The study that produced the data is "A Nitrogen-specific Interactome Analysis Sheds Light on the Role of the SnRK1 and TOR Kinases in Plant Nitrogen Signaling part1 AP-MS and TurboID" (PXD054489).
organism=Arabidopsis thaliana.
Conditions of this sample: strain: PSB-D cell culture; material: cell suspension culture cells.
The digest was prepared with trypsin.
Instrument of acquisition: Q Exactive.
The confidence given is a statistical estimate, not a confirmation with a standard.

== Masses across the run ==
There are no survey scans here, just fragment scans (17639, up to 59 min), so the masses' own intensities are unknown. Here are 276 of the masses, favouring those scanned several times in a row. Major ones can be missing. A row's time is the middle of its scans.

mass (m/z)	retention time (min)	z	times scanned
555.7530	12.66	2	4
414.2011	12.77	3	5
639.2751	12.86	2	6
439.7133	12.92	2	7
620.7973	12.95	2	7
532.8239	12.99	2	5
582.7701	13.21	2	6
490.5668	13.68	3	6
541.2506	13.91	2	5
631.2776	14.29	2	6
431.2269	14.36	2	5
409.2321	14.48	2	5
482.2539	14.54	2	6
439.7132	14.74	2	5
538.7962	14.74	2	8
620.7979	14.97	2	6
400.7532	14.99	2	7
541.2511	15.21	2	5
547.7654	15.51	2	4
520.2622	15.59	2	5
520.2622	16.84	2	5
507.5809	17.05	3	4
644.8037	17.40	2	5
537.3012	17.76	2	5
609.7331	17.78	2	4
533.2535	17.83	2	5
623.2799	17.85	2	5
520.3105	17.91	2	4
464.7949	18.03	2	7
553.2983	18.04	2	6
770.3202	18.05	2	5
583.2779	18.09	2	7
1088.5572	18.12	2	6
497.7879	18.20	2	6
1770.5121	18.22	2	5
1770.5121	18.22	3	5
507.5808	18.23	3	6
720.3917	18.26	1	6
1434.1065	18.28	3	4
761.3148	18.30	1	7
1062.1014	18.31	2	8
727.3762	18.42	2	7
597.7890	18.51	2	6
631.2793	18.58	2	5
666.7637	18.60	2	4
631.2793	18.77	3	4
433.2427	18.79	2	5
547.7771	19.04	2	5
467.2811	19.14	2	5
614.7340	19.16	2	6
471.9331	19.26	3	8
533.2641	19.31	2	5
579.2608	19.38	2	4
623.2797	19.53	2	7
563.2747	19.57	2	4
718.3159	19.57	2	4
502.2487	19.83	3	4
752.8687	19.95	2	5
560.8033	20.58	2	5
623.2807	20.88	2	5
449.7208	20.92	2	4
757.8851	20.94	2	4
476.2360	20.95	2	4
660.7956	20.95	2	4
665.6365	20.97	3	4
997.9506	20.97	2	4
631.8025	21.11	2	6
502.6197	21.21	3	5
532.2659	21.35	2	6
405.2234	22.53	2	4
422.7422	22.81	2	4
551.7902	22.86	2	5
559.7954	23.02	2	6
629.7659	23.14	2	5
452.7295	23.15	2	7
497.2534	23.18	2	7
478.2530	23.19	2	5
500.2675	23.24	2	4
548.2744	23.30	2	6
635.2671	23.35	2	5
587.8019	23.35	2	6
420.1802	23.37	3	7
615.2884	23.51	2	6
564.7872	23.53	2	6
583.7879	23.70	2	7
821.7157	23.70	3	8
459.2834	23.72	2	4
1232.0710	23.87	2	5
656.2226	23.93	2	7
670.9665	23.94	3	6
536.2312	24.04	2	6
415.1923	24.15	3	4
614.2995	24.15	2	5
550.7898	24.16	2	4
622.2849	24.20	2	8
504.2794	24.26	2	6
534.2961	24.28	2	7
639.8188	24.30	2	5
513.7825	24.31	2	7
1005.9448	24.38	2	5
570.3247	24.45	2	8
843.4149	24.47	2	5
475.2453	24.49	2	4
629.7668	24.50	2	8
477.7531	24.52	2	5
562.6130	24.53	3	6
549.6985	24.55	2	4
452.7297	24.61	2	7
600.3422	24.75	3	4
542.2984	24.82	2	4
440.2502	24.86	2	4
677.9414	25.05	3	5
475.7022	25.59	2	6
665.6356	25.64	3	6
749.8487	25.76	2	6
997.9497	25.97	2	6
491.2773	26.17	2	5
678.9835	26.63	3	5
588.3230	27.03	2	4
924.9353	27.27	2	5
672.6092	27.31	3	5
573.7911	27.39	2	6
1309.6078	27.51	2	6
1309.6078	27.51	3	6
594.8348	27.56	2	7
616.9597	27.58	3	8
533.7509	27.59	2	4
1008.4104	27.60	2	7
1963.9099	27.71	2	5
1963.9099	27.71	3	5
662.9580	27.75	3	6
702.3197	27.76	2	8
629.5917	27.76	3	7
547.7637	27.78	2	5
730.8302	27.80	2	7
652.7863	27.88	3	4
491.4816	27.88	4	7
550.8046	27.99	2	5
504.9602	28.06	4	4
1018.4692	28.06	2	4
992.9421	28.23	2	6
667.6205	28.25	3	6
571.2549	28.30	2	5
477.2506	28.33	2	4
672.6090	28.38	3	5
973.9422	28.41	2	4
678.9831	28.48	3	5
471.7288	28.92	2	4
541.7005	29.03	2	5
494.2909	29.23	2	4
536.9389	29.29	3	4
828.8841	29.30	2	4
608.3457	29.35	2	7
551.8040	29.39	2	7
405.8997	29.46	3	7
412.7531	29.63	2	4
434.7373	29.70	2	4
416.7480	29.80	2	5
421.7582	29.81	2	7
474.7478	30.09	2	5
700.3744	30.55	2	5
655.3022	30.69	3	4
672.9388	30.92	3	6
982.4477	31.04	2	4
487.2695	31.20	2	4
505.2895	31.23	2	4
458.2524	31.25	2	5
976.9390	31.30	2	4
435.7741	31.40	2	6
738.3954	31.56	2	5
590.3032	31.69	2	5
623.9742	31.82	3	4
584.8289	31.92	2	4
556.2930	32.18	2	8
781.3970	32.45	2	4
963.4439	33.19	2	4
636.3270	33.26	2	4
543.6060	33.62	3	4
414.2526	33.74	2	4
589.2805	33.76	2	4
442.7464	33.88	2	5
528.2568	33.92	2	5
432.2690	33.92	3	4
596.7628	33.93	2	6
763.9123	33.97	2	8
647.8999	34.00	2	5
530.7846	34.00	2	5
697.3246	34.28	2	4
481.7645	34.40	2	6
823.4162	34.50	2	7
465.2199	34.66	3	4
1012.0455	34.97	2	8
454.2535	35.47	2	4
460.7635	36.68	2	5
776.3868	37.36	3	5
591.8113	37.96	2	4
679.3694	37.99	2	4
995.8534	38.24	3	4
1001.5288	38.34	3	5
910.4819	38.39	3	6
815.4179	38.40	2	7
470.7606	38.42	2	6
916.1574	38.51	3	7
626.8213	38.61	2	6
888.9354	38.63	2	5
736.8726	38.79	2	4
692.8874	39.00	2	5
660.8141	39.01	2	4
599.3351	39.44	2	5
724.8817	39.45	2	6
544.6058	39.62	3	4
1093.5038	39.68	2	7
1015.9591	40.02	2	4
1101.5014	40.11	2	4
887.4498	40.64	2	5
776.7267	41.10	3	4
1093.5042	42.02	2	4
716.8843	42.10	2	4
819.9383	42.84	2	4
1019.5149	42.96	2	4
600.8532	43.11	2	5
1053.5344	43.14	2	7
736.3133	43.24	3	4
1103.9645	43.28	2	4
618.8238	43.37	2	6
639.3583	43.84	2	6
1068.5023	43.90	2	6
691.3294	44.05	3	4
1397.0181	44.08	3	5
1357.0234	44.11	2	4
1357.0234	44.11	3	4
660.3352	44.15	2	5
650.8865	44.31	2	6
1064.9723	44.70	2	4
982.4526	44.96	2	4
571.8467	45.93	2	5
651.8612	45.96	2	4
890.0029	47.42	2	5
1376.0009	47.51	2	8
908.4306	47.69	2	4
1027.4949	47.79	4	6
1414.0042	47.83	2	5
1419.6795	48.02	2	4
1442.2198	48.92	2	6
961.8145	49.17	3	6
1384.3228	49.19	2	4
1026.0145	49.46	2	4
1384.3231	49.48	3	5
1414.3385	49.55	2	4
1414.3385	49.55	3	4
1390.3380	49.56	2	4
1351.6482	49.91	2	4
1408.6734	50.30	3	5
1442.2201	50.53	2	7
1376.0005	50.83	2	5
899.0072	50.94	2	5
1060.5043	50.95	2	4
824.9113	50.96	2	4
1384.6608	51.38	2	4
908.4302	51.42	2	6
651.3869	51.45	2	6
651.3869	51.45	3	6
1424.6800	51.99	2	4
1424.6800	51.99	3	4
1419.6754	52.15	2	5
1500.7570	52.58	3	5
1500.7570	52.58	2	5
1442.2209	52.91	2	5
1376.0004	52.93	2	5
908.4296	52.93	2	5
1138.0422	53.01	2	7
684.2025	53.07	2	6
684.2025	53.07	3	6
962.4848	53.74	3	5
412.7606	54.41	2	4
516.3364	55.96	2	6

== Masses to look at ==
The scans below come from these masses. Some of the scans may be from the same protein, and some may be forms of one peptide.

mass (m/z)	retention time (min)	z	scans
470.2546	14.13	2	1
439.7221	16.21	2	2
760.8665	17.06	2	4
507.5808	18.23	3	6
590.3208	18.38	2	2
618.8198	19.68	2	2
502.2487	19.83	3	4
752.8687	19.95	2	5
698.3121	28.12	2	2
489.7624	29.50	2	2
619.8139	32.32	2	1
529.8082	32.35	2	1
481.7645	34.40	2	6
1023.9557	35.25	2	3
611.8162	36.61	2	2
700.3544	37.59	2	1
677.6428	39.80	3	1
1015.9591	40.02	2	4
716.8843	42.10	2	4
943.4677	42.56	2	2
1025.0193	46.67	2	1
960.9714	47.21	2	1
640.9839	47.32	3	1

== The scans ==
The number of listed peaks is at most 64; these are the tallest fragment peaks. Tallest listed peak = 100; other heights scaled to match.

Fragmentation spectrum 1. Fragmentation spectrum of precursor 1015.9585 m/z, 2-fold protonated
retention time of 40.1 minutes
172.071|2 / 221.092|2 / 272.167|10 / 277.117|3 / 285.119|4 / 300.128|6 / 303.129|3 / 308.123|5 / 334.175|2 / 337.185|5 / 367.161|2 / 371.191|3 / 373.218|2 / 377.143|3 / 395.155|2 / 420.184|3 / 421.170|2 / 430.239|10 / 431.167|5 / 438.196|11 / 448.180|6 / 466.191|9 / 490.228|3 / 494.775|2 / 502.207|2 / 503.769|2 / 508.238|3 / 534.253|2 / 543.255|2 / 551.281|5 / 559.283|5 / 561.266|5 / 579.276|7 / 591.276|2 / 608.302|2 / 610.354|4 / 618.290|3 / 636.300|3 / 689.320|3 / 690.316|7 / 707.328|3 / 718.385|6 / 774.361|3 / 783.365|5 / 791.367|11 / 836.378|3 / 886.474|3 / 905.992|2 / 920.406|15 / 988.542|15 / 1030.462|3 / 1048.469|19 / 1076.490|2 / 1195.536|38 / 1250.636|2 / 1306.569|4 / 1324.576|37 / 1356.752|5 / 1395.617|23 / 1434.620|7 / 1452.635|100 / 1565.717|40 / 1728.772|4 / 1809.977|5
Possible sequences:
1. ASSGYLGAEFQETMEGTPR, probability 0.99
Protein: SNF1-related protein kinase catalytic subunit alpha KIN10 (KIN10, Q38997)
Marked peaks: y2 (272.167), y3 (373.218), y4 (430.239), y5 (559.283), y6 (690.316), y7 (791.367), y8 (920.406), y9 (1048.469), y10 (1195.536), y11 (1324.576), y12 (1395.617), y13 (1452.635), y14 (1565.717), y14++ (783.365), y15 (1728.772), b4 (303.129), b5 (466.191), b6 (579.276), b7 (636.300), b8 (707.328), b9 (836.378), y9-H2O (1030.462), y11-H2O (1306.569), y13-H2O (1434.620), y14-H2O++ (774.361), b4-H2O (285.119), b5-H2O (448.180), b6-H2O (561.266), b7-H2O (618.290), b8-H2O (689.320), a5 (438.196), a6 (551.281), a7 (608.302), int(GY) (221.092), int(EF) (277.117), int(SGY) (308.123), int(GYL) (334.175), int(LGAE) (371.191), int(SSGY) (395.155)

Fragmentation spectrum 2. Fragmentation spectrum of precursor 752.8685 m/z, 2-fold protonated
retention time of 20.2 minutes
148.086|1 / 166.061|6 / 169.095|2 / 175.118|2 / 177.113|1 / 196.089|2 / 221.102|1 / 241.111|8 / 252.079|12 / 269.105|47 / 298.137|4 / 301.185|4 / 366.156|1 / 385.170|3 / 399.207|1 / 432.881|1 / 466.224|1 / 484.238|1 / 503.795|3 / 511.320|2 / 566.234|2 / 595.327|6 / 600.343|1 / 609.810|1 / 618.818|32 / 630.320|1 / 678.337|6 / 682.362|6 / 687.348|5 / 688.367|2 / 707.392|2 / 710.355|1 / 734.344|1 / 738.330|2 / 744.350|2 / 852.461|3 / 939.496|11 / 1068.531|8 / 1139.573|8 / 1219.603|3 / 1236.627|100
Possible sequences:
1. MHPAESVASPVSHR, probability 0.99
Protein: SNF1-related protein kinase catalytic subunit alpha KIN10 (KIN10, Q38997)
Marked peaks: y1 (175.118), y3 (399.207), y5 (595.327), y6 (682.362), y8 (852.461), y9 (939.496), y10 (1068.531), y11 (1139.573), y12 (1236.627), y12++ (618.818), y13++ (687.348), b2 (269.105), b3 (366.156), b5 (566.234), y12-NH3 (1219.603), y12-H2O++ (609.810), y13-H2O++ (678.337), a2 (241.111), precursor-NH3++ (744.350), int(PA) (169.095), int(PAE) (298.137), int(PAES) (385.170), int(PAESV) (484.238)

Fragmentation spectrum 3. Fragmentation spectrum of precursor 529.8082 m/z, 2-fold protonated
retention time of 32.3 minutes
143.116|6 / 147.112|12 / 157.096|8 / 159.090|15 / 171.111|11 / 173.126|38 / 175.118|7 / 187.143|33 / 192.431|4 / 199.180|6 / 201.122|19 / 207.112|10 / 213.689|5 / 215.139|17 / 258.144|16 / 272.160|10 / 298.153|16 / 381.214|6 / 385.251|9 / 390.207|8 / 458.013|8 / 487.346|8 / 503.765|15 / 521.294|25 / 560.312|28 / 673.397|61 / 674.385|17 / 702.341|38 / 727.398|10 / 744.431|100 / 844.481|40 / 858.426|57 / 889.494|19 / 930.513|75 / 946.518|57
Possible sequences:
1. KWALGLQSR, probability 0.99
Protein: SNF1-related protein kinase catalytic subunit alpha KIN10 (KIN10, Q38997)
Marked peaks: y1 (175.118), y3 (390.207), y5 (560.312), y6 (673.397), y7 (744.431), y8 (930.513), b2-NH3 (298.153), precursor-NH3++ (521.294), int(LG-CO) (143.116), int(LG) (171.111), W immonium (159.090)

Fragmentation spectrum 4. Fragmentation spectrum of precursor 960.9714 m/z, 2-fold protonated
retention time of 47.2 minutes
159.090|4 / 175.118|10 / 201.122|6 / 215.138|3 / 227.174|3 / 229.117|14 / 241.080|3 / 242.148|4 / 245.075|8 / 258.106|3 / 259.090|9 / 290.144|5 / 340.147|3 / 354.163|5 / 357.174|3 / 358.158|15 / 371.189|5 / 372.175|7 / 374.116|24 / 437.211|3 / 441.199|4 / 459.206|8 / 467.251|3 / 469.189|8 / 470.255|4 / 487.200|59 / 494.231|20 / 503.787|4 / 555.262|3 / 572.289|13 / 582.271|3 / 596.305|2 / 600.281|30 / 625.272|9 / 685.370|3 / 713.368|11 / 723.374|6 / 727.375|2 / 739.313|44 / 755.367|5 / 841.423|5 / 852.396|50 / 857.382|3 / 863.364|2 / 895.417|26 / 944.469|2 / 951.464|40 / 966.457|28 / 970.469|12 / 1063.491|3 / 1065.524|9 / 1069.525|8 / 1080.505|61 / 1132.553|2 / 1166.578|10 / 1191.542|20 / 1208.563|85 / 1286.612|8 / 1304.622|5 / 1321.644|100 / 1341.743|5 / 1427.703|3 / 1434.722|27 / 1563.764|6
Possible sequences:
1. IDEEILQEVINMGFDR, probability 0.99
Protein: SNF1-related protein kinase catalytic subunit alpha KIN10 (KIN10, Q38997)
Marked peaks: y1 (175.118), y2 (290.144), y3 (437.211), y4 (494.231), y5 (625.272), y6 (739.313), y7 (852.396), y8 (951.464), y9 (1080.505), y10 (1208.563), y11 (1321.644), y12 (1434.722), y13 (1563.764), b2 (229.117), b3 (358.158), b4 (487.200), b5 (600.281), b6 (713.368), b7 (841.423), b8 (970.469), b9 (1069.525), b12 (1427.703), y10-NH3 (1191.542), y11-NH3 (1304.622), y15-H2O++ (895.417), b3-H2O (340.147), b4-H2O (469.189), b5-H2O (582.271), a2 (201.122), a4 (459.206), a5 (572.289), a6 (685.370), int(IL) (227.174), int(EE-H2O) (241.080), int(LQ) (242.148), int(DE) (245.075), int(QE) (258.106), int(EE) (259.090), int(EEI-H2O) (354.163), int(QEV) (357.174), int(LQE) (371.189), int(EEI) (372.175), int(DEE) (374.116), int(LQEV) (470.255)

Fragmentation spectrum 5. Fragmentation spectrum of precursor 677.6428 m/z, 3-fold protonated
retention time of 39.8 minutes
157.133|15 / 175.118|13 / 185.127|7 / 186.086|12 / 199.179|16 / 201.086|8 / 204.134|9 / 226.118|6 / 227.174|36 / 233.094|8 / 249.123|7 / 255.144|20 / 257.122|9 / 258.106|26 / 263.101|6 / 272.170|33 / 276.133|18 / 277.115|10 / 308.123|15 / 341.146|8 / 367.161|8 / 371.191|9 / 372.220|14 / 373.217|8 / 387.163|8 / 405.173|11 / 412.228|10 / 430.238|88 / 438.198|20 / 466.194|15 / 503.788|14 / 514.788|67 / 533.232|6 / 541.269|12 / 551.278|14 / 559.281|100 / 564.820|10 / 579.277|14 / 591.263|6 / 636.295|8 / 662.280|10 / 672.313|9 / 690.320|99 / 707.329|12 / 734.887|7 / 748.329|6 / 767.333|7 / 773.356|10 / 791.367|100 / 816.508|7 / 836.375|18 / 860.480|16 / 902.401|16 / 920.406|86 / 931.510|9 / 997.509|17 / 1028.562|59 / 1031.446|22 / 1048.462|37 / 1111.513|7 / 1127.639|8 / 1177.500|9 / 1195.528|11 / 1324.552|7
The same neutral mass as scan 1, at another charge and at about the same time. The peaks in common include scan 1's y3, y4, y5, y6, y7, y8, y9 and y10.
Possible sequences:
1. ASSGYLGAEFQETMEGTPR, probability 0.99
Protein: SNF1-related protein kinase catalytic subunit alpha KIN10 (KIN10, Q38997)
Marked peaks: y1 (175.118), y2 (272.170), y3 (373.217), y4 (430.238), y5 (559.281), y6 (690.320), y7 (791.367), y8 (920.406), y9 (1048.462), y10 (1195.528), b5 (466.194), b6 (579.277), b7 (636.295), b8 (707.329), b9 (836.375), y2-NH3 (255.144), y4-H2O (412.228), y5-H2O (541.269), y6-H2O (672.313), y7-H2O (773.356), y8-H2O (902.401), y9-NH3 (1031.446), b13-NH3 (1324.552), a5 (438.198), a6 (551.278), int(AE) (201.086), int(TM) (233.094), int(EF-CO) (249.123), int(QE) (258.106), int(FQ) (276.133), int(EF) (277.115), int(SGY) (308.123), int(LGAE) (371.191), int(EFQ-H2O) (387.163), int(EFQ) (405.173)

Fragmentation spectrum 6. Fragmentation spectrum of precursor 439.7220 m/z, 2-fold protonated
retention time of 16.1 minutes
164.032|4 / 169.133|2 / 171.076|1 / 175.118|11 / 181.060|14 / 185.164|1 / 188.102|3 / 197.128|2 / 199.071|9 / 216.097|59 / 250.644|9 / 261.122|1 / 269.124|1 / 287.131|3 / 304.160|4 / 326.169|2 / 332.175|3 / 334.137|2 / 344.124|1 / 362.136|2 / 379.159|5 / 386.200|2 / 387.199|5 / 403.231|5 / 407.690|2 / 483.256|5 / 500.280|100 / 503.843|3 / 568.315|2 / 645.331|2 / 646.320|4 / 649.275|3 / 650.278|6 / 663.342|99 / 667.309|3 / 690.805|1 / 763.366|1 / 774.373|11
Possible sequences:
1. SQYPVER, probability 0.99
Protein: SNF1-related protein kinase catalytic subunit alpha KIN10 (KIN10, Q38997)
Marked peaks: y1 (175.118), y2 (304.160), y3 (403.231), y4 (500.280), y4++ (250.644), y5 (663.342), y5++ (332.175), b2 (216.097), b3 (379.159), y2-NH3 (287.131), y3-NH3 (386.200), y4-NH3 (483.256), y5-H2O (645.331), y5-NH3 (646.320), y6-NH3 (774.373), y6-H2O++ (387.199), b2-NH3 (199.071), b3-NH3 (362.136), a2 (188.102), int(PV-CO) (169.133), int(PV) (197.128), int(YP) (261.122), int(PVE) (326.169)

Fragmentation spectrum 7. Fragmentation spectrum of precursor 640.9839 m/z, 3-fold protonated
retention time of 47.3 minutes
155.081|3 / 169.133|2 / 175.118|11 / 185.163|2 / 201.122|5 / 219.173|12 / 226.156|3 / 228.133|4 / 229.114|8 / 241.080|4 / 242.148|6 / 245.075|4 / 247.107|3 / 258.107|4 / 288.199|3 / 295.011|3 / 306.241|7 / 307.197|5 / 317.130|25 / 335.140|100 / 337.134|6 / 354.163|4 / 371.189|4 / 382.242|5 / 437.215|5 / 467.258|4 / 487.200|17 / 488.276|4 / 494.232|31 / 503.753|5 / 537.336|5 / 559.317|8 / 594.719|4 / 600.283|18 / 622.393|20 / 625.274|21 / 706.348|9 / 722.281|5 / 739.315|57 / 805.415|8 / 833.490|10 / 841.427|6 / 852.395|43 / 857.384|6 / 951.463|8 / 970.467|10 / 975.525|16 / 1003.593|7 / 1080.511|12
The same neutral mass as scan 4, in a different charge state and at about the same time. Shared peaks include scan 4's y1, y3, y4, y5, y6, y7, y8 and y9.
Possible sequences:
1. IDEEILQEVINMGFDR, probability 0.99
Protein: SNF1-related protein kinase catalytic subunit alpha KIN10 (KIN10, Q38997)
Marked peaks: y1 (175.118), y3 (437.215), y4 (494.232), y5 (625.274), y6 (739.315), y7 (852.395), y8 (951.463), y9 (1080.511), b2 (229.114), b4 (487.200), b5 (600.283), b7 (841.427), b8 (970.467), y6-NH3 (722.281), a2 (201.122), int(IN) (228.133), int(LQ) (242.148), int(DE) (245.075), int(QE) (258.107), int(LQE) (371.189)

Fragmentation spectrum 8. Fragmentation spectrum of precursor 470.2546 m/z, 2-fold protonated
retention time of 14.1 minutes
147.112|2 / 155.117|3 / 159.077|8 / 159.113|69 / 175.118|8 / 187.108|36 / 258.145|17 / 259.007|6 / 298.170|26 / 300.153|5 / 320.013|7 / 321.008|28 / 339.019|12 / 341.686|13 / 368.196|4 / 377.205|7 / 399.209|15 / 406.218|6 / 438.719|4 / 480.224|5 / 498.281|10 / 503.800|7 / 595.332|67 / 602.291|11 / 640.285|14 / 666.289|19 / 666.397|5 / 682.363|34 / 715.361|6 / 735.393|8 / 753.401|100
Against scan 2, the neutral mass is about 565.23 Da lighter. Recurring here: that scan's y1, y3, y5 and y6.
Possible sequences:
1. SVASPVSHR, probability 0.99
Protein: SNF1-related protein kinase catalytic subunit alpha KIN10 (KIN10, Q38997)
Marked peaks: y1 (175.118), y3 (399.209), y4 (498.281), y5 (595.332), y5++ (298.170), y6 (682.363), y6++ (341.686), y7 (753.401), y7++ (377.205), b2 (187.108), b3 (258.145), y7-H2O (735.393), y7-H2O++ (368.196), a2 (159.113), int(AS) (159.077)

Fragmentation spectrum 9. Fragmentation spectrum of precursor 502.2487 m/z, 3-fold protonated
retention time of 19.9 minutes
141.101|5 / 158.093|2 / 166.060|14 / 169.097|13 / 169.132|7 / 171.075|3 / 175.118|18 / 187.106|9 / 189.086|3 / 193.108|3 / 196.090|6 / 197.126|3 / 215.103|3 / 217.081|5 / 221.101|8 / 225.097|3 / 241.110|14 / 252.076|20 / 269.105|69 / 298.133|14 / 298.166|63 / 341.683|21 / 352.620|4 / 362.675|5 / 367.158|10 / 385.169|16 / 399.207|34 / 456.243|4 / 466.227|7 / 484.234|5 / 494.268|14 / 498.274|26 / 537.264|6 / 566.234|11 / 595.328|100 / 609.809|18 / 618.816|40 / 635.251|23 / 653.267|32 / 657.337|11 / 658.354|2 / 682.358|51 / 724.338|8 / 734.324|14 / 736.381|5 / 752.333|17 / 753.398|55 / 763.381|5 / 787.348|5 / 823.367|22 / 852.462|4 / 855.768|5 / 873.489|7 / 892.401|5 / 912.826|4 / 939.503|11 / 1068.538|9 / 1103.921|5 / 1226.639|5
Same neutral mass as scan 2, in a different charge state and at about the same time. The peaks in common include that scan's y1, y3, y5, y6, y8, y9, y10 and y12++.
Possible sequences:
1. MHPAESVASPVSHR, probability 0.99
Protein: SNF1-related protein kinase catalytic subunit alpha KIN10 (KIN10, Q38997)
Marked peaks: y1 (175.118), y3 (399.207), y4 (498.274), y5 (595.328), y5++ (298.166), y6 (682.358), y6++ (341.683), y7 (753.398), y8 (852.462), y9 (939.503), y10 (1068.538), y12++ (618.816), b2 (269.105), b5 (566.234), b6 (653.267), b7 (752.333), b8 (823.367), y1-NH3 (158.093), y12-H2O++ (609.809), b6-H2O (635.251), b7-H2O (734.324), b9-H2O (892.401), a2 (241.110), a7 (724.338), int(PA-CO) (141.101), int(PA) (169.097), int(PV-CO) (169.132), int(SV) (187.106), int(ES-CO) (189.086), int(PV) (197.126), int(ES) (217.081), int(SH) (225.097), int(PAES) (385.169), int(PAESV) (484.234)

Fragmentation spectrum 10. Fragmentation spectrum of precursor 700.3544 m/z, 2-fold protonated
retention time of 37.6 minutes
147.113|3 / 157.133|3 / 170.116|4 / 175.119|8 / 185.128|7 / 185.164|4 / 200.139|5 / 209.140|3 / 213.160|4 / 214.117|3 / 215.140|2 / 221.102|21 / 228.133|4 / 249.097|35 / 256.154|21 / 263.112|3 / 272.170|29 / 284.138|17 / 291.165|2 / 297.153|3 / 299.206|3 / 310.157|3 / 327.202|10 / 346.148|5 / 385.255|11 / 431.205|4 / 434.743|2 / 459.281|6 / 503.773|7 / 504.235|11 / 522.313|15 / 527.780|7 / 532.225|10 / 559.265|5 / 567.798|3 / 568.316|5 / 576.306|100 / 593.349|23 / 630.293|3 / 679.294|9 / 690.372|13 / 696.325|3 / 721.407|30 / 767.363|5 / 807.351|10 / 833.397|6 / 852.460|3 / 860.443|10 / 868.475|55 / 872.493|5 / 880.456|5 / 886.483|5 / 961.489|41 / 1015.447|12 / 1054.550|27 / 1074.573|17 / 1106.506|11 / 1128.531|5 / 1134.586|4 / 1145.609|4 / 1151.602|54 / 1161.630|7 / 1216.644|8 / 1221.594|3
Possible sequences:
1. [Gln->pyro-Glu]-QHPWFQAHLPR, probability 0.99
Protein: SNF1-related protein kinase catalytic subunit alpha KIN10 (KIN10, Q38997)
Marked peaks: y1 (175.119), y2 (272.170), y3 (385.255), y4 (522.313), y5 (593.349), y6 (721.407), y7 (868.475), y7++ (434.743), y8 (1054.550), y8++ (527.780), y9 (1151.602), y9++ (576.306), b2 (249.097), b3 (346.148), b4 (532.225), b5 (679.294), b6 (807.351), b8 (1015.447), b9 (1128.531), y9-NH3 (1134.586), y9-NH3++ (567.798), a2 (221.102), a4 (504.235), int(PW) (284.138), int(PWF) (431.205), int(PWFQ) (559.265), int(PWFQAH) (767.363)

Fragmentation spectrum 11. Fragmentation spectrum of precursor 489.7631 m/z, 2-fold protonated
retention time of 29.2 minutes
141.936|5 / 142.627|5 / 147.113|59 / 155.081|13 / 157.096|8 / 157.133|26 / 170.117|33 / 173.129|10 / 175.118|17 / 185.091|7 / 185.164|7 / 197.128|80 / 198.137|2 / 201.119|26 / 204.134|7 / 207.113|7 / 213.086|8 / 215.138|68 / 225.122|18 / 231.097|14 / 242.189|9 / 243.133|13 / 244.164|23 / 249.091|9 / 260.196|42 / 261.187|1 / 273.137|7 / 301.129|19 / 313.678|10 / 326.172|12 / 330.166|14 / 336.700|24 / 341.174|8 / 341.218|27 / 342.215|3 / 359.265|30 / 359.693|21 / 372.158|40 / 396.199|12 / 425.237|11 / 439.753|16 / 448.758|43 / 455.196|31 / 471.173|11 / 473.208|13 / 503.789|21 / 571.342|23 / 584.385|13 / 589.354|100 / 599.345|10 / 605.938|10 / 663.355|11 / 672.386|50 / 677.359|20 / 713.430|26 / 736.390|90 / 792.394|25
Possible sequences:
1. EIM[Oxidation]TEVLK, probability 0.99
Protein: SNF1-related protein kinase catalytic subunit alpha KIN10 (KIN10, Q38997)
Marked peaks: y1 (147.113), y2 (260.196), y3 (359.265), y5 (589.354), y6 (736.390), y7++ (425.237), b2 (243.133), y5-H2O (571.342), y6-H2O++ (359.693), b2-H2O (225.122), b3-CH4SO (326.172), b3-H2O (372.158), b4-H2O (473.208), a2 (215.138), int(TE-H2O) (213.086), int(TE) (231.097), int(M[Oxidation]T) (249.091), int(TEV) (330.166)

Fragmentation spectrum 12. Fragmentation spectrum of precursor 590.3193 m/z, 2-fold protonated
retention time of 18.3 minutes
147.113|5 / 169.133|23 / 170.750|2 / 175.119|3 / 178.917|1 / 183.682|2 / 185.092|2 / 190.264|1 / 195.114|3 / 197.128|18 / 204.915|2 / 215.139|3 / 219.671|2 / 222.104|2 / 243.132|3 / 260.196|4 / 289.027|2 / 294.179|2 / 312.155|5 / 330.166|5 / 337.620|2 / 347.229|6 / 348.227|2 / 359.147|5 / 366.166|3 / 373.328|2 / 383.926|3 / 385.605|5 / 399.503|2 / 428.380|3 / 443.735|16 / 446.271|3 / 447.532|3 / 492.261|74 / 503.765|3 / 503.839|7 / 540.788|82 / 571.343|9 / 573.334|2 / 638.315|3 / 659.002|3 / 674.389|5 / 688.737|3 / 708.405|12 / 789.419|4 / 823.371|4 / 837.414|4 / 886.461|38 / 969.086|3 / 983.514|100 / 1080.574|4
Possible sequences:
1. VPPPDTVQQAK, probability 0.99
Protein: SNF1-related protein kinase catalytic subunit alpha KIN10 (KIN10, Q38997)
Marked peaks: y1 (147.113), y5 (573.334), y6 (674.389), y8 (886.461), y8++ (443.735), y9 (983.514), y9++ (492.261), y10 (1080.574), y10++ (540.788), b2 (197.128), b3 (294.179), a2 (169.133), int(PP) (195.114), int(PPDTVQ) (638.315)

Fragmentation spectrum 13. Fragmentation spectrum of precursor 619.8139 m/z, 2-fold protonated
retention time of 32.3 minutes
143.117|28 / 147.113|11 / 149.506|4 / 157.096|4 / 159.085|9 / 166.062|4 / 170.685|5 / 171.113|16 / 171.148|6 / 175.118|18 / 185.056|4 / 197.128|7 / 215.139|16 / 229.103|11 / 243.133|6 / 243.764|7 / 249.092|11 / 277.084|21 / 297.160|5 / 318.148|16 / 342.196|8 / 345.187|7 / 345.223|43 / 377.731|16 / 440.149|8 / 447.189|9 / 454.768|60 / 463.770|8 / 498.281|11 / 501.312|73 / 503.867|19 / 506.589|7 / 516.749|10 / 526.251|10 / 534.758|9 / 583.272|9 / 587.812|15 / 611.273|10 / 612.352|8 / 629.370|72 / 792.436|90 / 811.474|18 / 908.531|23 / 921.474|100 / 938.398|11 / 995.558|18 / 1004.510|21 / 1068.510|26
Possible sequences:
1. GLM[Oxidation]EYQGVGLR, probability 0.99
Protein: SNF1-related protein kinase catalytic subunit alpha KIN10 (KIN10, Q38997)
Marked peaks: y1 (175.118), y3 (345.223), y5 (501.312), y6 (629.370), y7 (792.436), y8 (921.474), y9 (1068.510), y9++ (534.758), b2 (171.113), b3 (318.148), b4 (447.189), y9-CH4SO (1004.510), a2 (143.117), precursor-CH4SO++ (587.812), int(GV) (157.096), int(M[Oxidation]E-CO) (249.092), int(M[Oxidation]E) (277.084), int(M[Oxidation]EY) (440.149)

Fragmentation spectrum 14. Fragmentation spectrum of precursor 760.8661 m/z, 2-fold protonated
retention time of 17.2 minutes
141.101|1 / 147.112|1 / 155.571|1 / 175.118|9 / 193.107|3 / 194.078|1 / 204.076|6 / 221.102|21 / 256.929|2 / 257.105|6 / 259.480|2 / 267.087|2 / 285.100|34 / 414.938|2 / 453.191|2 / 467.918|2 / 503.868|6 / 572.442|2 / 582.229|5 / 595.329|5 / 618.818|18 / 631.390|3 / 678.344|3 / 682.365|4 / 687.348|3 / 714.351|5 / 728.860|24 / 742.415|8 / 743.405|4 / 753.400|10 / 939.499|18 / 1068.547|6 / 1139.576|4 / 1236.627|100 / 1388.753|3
Against scan 9, this peptide measures about 15.99 Da heavier. The peaks in common include that scan's y1, y5, y6, y7, y9, y10 and y12++. Moved by the same mass: scan 9's b2 to 285.100, b5 to 582.229.
Possible sequences:
1. M[Oxidation]HPAESVASPVSHR, probability 0.99
Protein: SNF1-related protein kinase catalytic subunit alpha KIN10 (KIN10, Q38997)
Marked peaks: y1 (175.118), y5 (595.329), y6 (682.365), y7 (753.400), y9 (939.499), y10 (1068.547), y11 (1139.576), y12 (1236.627), y12++ (618.818), y13++ (687.348), b2 (285.100), b4 (453.191), b5 (582.229), y13-H2O++ (678.344), b2-CH4SO (221.102), b2-H2O (267.087), a2 (257.105)

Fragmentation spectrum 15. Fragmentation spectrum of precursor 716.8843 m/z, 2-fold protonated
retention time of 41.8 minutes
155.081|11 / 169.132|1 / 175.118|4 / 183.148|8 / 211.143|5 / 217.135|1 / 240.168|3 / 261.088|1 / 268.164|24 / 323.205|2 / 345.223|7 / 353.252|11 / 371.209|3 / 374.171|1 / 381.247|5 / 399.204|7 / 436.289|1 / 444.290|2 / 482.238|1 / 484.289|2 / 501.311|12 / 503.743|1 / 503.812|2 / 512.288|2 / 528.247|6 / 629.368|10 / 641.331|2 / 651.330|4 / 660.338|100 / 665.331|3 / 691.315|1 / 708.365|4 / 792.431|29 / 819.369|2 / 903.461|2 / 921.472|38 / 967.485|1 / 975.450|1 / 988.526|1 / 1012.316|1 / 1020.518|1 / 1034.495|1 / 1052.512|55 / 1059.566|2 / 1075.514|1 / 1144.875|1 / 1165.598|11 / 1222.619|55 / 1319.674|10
Against scan 13, the neutral mass is about 194.14 Da heavier. Recurring here: that scan's y1, y3, y5, y6, y7 and y8. Moved by the same mass: that scan's b3 to 512.288 (b5 here), b4 to 641.331 (b6 here).
Possible sequences:
1. LPGLMEYQGVGLR, probability 0.99
Protein: SNF1-related protein kinase catalytic subunit alpha KIN10 (KIN10, Q38997)
Marked peaks: y1 (175.118), y3 (345.223), y4 (444.290), y5 (501.311), y6 (629.368), y7 (792.431), y8 (921.472), y9 (1052.512), y10 (1165.598), y11 (1222.619), y12 (1319.674), y12++ (660.338), b2 (211.143), b3 (268.164), b4 (381.247), b5 (512.288), b6 (641.331), y5-NH3 (484.289), y8-H2O (903.461), y9-H2O (1034.495), y12-H2O++ (651.330), a2 (183.148), a3 (240.168), a4 (353.252), precursor-NH3++ (708.365), int(PG) (155.081), int(ME) (261.088), int(LME) (374.171), int(PGLM) (399.204), int(PGLME) (528.247)

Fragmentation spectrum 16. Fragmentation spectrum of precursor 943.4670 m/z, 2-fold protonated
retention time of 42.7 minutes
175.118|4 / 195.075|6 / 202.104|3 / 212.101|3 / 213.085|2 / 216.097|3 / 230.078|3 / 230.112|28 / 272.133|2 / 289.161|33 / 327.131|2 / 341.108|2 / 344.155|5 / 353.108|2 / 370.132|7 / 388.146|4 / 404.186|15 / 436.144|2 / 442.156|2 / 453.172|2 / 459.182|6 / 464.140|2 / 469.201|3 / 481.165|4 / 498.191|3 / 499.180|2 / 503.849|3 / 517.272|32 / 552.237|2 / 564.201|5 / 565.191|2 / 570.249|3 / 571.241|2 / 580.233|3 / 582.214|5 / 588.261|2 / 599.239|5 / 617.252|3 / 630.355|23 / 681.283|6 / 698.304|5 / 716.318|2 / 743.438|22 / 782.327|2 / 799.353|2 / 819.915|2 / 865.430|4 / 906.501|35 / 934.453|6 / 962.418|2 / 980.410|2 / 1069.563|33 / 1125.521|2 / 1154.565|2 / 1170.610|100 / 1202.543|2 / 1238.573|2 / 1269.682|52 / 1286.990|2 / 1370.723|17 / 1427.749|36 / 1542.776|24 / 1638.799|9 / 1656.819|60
Possible sequences:
1. TQNDGTVTYYLILDNR, probability 0.99
Protein: SNF1-related protein kinase catalytic subunit alpha KIN10 (KIN10, Q38997)
Marked peaks: y1 (175.118), y2 (289.161), y3 (404.186), y4 (517.272), y5 (630.355), y6 (743.438), y7 (906.501), y8 (1069.563), y9 (1170.610), y10 (1269.682), y11 (1370.723), y12 (1427.749), y13 (1542.776), y14 (1656.819), b2 (230.112), b3 (344.155), b4 (459.182), b6 (617.252), b7 (716.318), y2-NH3 (272.133), y14-H2O (1638.799), b2-H2O (212.101), b2-NH3 (213.085), b3-NH3 (327.131), b4-NH3 (442.156), b5-H2O (498.191), b5-NH3 (499.180), b6-H2O (599.239), b7-H2O (698.304), b8-H2O (799.353), b9-H2O (962.418), b11-H2O (1238.573), precursor-H2O++ (934.453), int(ND) (230.078), int(NDGT) (388.146)

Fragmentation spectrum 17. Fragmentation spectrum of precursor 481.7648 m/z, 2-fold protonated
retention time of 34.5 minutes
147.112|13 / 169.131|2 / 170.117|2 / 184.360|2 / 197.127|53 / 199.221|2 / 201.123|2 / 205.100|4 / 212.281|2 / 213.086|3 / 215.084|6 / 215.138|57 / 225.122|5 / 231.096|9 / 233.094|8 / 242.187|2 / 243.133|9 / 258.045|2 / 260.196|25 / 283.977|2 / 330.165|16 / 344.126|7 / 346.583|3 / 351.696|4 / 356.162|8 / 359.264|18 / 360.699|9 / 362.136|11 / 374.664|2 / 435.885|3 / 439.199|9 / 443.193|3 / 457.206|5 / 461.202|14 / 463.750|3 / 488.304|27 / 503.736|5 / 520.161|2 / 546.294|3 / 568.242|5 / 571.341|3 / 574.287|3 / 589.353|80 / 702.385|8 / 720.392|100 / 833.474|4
Compared with scan 11, the neutral mass is about 16.00 Da lighter. Shared peaks include that scan's b2, y1, y2, y3 and y5. Shifted by that mass: scan 11's y6 to 720.392.
Possible sequences:
1. EIMTEVLK, probability 0.99
Protein: SNF1-related protein kinase catalytic subunit alpha KIN10 (KIN10, Q38997)
Marked peaks: y1 (147.112), y2 (260.196), y3 (359.264), y4 (488.304), y5 (589.353), y6 (720.392), y6++ (360.699), y7 (833.474), b2 (243.133), y2-H2O (242.187), y5-H2O (571.341), y6-H2O (702.385), y6-H2O++ (351.696), b2-H2O (225.122), b3-H2O (356.162), b4-H2O (457.206), a2 (215.138), int(MT-CO) (205.100), int(TE-H2O) (213.086), int(MT-H2O) (215.084), int(TE) (231.096), int(MT) (233.094), int(TEV) (330.165), int(MTE-H2O) (344.126), int(MTE) (362.136), int(MTEV) (461.202)

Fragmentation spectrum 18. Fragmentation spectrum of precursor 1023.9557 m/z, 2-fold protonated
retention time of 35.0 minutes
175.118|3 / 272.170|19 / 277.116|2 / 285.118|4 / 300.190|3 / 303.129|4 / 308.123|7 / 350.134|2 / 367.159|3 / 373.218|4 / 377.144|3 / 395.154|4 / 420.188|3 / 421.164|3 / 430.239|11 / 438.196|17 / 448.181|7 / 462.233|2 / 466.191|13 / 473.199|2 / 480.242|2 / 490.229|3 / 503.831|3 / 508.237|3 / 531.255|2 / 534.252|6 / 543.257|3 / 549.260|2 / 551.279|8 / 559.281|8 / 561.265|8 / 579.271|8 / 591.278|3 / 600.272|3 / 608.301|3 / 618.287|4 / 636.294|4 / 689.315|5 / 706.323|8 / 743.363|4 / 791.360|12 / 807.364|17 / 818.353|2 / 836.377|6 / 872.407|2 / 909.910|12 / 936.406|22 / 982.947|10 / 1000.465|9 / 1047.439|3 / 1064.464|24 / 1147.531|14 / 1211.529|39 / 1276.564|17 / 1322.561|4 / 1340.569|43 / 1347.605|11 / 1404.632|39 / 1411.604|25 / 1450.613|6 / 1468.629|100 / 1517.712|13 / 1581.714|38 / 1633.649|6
Relative to scan 5, this peptide measures about 15.99 Da heavier. Shared peaks include scan 5's b6, b7, b9, y1, y2, y3, y4 and y5. Shifted by that mass: that scan's y6 to 706.323, y7 to 807.364, y8 to 936.406, y9 to 1064.464, y10 to 1211.529.
Possible sequences:
1. ASSGYLGAEFQETM[Oxidation]EGTPR, probability 0.99
Protein: SNF1-related protein kinase catalytic subunit alpha KIN10 (KIN10, Q38997)
Marked peaks: y1 (175.118), y2 (272.170), y3 (373.218), y4 (430.239), y5 (559.281), y6 (706.323), y7 (807.364), y8 (936.406), y9 (1064.464), y10 (1211.529), y11 (1340.569), y12 (1411.604), y13 (1468.629), y14 (1581.714), y14++ (791.360), b4 (303.129), b5 (466.191), b6 (579.271), b7 (636.294), b9 (836.377), y7-CH4SO (743.363), y8-CH4SO (872.407), y9-CH4SO (1000.465), y9-NH3 (1047.439), y10-CH4SO (1147.531), y11-H2O (1322.561), y12-CH4SO (1347.605), y13-CH4SO (1404.632), y13-H2O (1450.613), y14-CH4SO (1517.712), b4-H2O (285.118), b5-H2O (448.181), b6-H2O (561.265), b7-H2O (618.287), b8-H2O (689.315), a5 (438.196), a6 (551.279), a7 (608.301), int(EF) (277.116), int(SGY) (308.123), int(SSGY) (395.154)

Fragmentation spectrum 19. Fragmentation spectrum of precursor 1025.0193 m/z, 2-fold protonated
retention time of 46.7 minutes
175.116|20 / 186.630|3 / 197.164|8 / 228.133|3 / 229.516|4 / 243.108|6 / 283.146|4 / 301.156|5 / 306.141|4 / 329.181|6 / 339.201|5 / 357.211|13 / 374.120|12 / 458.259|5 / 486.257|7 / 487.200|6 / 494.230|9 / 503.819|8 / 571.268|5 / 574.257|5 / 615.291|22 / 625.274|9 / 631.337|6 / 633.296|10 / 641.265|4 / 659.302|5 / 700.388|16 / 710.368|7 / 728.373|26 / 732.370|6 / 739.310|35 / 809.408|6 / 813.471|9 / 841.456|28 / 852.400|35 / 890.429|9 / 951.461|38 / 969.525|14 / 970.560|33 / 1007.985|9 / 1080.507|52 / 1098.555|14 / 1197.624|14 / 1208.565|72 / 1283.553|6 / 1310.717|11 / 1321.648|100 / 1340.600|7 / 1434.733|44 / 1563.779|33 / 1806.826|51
Against scan 7, this peptide measures about 128.09 Da heavier. Recurring here: scan 7's y1, y4, y5, y6, y7, y8 and y9. Moved by the same mass: scan 7's b2 to 357.211 (b3 here), b4 to 615.291 (b5 here), b5 to 728.373 (b6 here), b7 to 969.525 (b8 here), b8 to 1098.555 (b9 here).
Possible sequences:
1. KIDEEILQEVINMGFDR, probability 0.99
Protein: SNF1-related protein kinase catalytic subunit alpha KIN10 (KIN10, Q38997)
Marked peaks: y1 (175.116), y4 (494.230), y5 (625.274), y6 (739.310), y7 (852.400), y8 (951.461), y9 (1080.507), y10 (1208.565), y11 (1321.648), y12 (1434.733), y13 (1563.779), b3 (357.211), b4 (486.257), b5 (615.291), b6 (728.373), b7 (841.456), b8 (969.525), b9 (1098.555), b10 (1197.624), b11 (1310.717), b3-H2O (339.201), b6-H2O (710.368), a4 (458.259), a7 (813.471), int(IN) (228.133), int(DEE) (374.120), int(IDEE) (487.200)

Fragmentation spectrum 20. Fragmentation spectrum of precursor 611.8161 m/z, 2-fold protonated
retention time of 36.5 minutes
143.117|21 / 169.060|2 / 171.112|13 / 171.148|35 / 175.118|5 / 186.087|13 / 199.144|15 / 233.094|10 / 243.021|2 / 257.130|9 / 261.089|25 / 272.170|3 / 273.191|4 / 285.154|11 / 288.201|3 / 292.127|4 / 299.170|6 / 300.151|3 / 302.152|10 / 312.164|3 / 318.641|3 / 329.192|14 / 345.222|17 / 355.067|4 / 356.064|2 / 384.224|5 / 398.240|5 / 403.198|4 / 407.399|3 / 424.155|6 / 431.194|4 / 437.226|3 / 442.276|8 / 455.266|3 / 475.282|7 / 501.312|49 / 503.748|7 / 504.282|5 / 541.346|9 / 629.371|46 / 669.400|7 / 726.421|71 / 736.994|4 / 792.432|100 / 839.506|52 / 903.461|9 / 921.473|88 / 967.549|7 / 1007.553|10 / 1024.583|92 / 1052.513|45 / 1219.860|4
Relative to scan 13, this peptide measures about 16.00 Da lighter. Recurring here: scan 13's b2, y1, y3, y5, y6, y7 and y8. Moved by the same mass: scan 13's b3 to 302.152, b4 to 431.194, y9 to 1052.513.
Possible sequences:
1. GLMEYQGVGLR, probability 0.99
Protein: SNF1-related protein kinase catalytic subunit alpha KIN10 (KIN10, Q38997)
Marked peaks: y1 (175.118), y2 (288.201), y3 (345.222), y5 (501.312), y6 (629.371), y7 (792.432), y8 (921.473), y9 (1052.513), b2 (171.112), b3 (302.152), b4 (431.194), y8-H2O (903.461), a2 (143.117), a4 (403.198), int(QG) (186.087), int(ME-CO) (233.094), int(ME) (261.089), int(QGV) (285.154), int(YQ) (292.127), int(MEY) (424.155)

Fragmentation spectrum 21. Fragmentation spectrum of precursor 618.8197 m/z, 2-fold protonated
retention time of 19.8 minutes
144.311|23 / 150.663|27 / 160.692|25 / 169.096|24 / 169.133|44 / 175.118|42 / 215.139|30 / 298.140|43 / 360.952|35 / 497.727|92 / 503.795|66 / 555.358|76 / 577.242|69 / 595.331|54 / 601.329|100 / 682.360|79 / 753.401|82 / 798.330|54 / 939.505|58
Relative to scan 2, the neutral mass is about 268.10 Da lighter. Shared peaks include scan 2's y1, y5, y6 and y9. Moved by the same mass: that scan's b5 to 298.140 (b3 here).
Possible sequences:
1. PAESVASPVSHR, probability 0.99
Protein: SNF1-related protein kinase catalytic subunit alpha KIN10 (KIN10, Q38997)
Marked peaks: y1 (175.118), y5 (595.331), y6 (682.360), y7 (753.401), y9 (939.505), b2 (169.096), b3 (298.140)

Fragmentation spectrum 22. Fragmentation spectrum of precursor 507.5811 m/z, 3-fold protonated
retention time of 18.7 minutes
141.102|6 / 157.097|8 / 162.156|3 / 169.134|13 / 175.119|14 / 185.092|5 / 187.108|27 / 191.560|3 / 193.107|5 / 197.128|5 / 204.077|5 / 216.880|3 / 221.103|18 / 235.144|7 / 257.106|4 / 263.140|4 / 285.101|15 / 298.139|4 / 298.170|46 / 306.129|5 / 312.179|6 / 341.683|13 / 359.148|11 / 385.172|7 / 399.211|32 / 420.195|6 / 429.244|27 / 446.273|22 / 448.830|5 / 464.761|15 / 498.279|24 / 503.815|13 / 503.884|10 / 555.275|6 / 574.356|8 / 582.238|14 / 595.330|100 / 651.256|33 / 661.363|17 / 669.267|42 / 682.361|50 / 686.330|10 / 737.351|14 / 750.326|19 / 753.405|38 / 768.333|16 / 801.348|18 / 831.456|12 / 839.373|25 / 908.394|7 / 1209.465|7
Same neutral mass as scan 14, at another charge, but 2 min later. The peaks in common include that scan's b2, b5, y1, y5, y6 and y7.
Possible sequences:
1. M[Oxidation]HPAESVASPVSHR, probability 0.98
Protein: SNF1-related protein kinase catalytic subunit alpha KIN10 (KIN10, Q38997)
Marked peaks: y1 (175.119), y2 (312.179), y3 (399.211), y4 (498.279), y5 (595.330), y5++ (298.170), y6 (682.361), y6++ (341.683), y7 (753.405), b2 (285.101), b5 (582.238), b6 (669.267), b7 (768.333), b8 (839.373), b8++ (420.195), b2-CH4SO (221.103), b6-H2O (651.256), b7-H2O (750.326), b9-H2O (908.394), a2 (257.106), int(SP-CO) (157.097), int(PV-CO) (169.134), int(SP) (185.092), int(SV) (187.108), int(PV) (197.128), int(PAE) (298.139), int(PAES) (385.172), int(PAESVA) (555.275)

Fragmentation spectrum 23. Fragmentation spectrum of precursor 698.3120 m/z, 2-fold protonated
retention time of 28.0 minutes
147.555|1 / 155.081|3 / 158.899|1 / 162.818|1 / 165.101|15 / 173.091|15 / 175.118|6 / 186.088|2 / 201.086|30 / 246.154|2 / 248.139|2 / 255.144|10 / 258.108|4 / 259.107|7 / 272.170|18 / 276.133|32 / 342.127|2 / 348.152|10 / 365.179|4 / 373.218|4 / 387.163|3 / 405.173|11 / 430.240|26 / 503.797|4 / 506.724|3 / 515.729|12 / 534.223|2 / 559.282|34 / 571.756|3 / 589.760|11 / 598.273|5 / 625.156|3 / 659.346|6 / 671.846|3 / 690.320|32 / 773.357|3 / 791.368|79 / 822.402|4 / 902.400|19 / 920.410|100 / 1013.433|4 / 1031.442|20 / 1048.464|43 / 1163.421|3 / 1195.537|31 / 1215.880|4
Against scan 1, the neutral mass is about 635.29 Da lighter. Recurring here: scan 1's y3, y4, y5, y6, y7, y8, y9 and y10. Shifted by that mass: that scan's b9 to 201.086 (b2 here).
Possible sequences:
1. AEFQETMEGTPR, probability 0.99
Protein: SNF1-related protein kinase catalytic subunit alpha KIN10 (KIN10, Q38997)
Marked peaks: y1 (175.118), y2 (272.170), y3 (373.218), y4 (430.240), y5 (559.282), y6 (690.320), y7 (791.368), y8 (920.410), y9 (1048.464), y10 (1195.537), y10++ (598.273), b2 (201.086), b3 (348.152), y2-NH3 (255.144), y7-H2O (773.357), y8-H2O (902.400), y9-NH3 (1031.442), y9-H2O++ (515.729), y10-NH3++ (589.760), a2 (173.091), int(FQ-CO) (248.139), int(QE) (258.108), int(FQ) (276.133), int(EFQ-H2O) (387.163), int(EFQ) (405.173)

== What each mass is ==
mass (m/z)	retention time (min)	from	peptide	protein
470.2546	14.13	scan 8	SVASPVSHR	KIN10
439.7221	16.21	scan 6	SQYPVER	KIN10
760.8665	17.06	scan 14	M[Oxidation]HPAESVASPVSHR	KIN10
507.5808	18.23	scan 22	M[Oxidation]HPAESVASPVSHR	KIN10
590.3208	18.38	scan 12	VPPPDTVQQAK	KIN10
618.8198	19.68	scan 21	PAESVASPVSHR	KIN10
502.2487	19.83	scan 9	MHPAESVASPVSHR	KIN10
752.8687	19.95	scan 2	MHPAESVASPVSHR	KIN10
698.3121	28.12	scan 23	AEFQETMEGTPR	KIN10
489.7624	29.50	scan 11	EIM[Oxidation]TEVLK	KIN10
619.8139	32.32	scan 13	GLM[Oxidation]EYQGVGLR	KIN10
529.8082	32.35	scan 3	KWALGLQSR	KIN10
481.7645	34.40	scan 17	EIMTEVLK	KIN10
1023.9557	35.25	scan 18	ASSGYLGAEFQETM[Oxidation]EGTPR	KIN10
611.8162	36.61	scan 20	GLMEYQGVGLR	KIN10
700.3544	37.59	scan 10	[Gln->pyro-Glu]-QHPWFQAHLPR	KIN10
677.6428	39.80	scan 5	ASSGYLGAEFQETMEGTPR	KIN10
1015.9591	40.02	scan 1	ASSGYLGAEFQETMEGTPR	KIN10
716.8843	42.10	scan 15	LPGLMEYQGVGLR	KIN10
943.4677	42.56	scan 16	TQNDGTVTYYLILDNR	KIN10
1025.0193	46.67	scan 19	KIDEEILQEVINMGFDR	KIN10
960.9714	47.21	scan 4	IDEEILQEVINMGFDR	KIN10
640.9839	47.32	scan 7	IDEEILQEVINMGFDR	KIN10

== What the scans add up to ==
- Scans 1, 2, 3, 4, 5, 6, 7, 8, 9, 10, 11, 12, 13, 14, 15, 16, 17, 18, 19, 20, 21, 22 and 23: 15 peptides of SNF1-related protein kinase catalytic subunit alpha KIN10 (KIN10, Q38997). These scans cover residues 267-277, 281-308, 319-334, 337-398 and 403-410 of its 512 residues.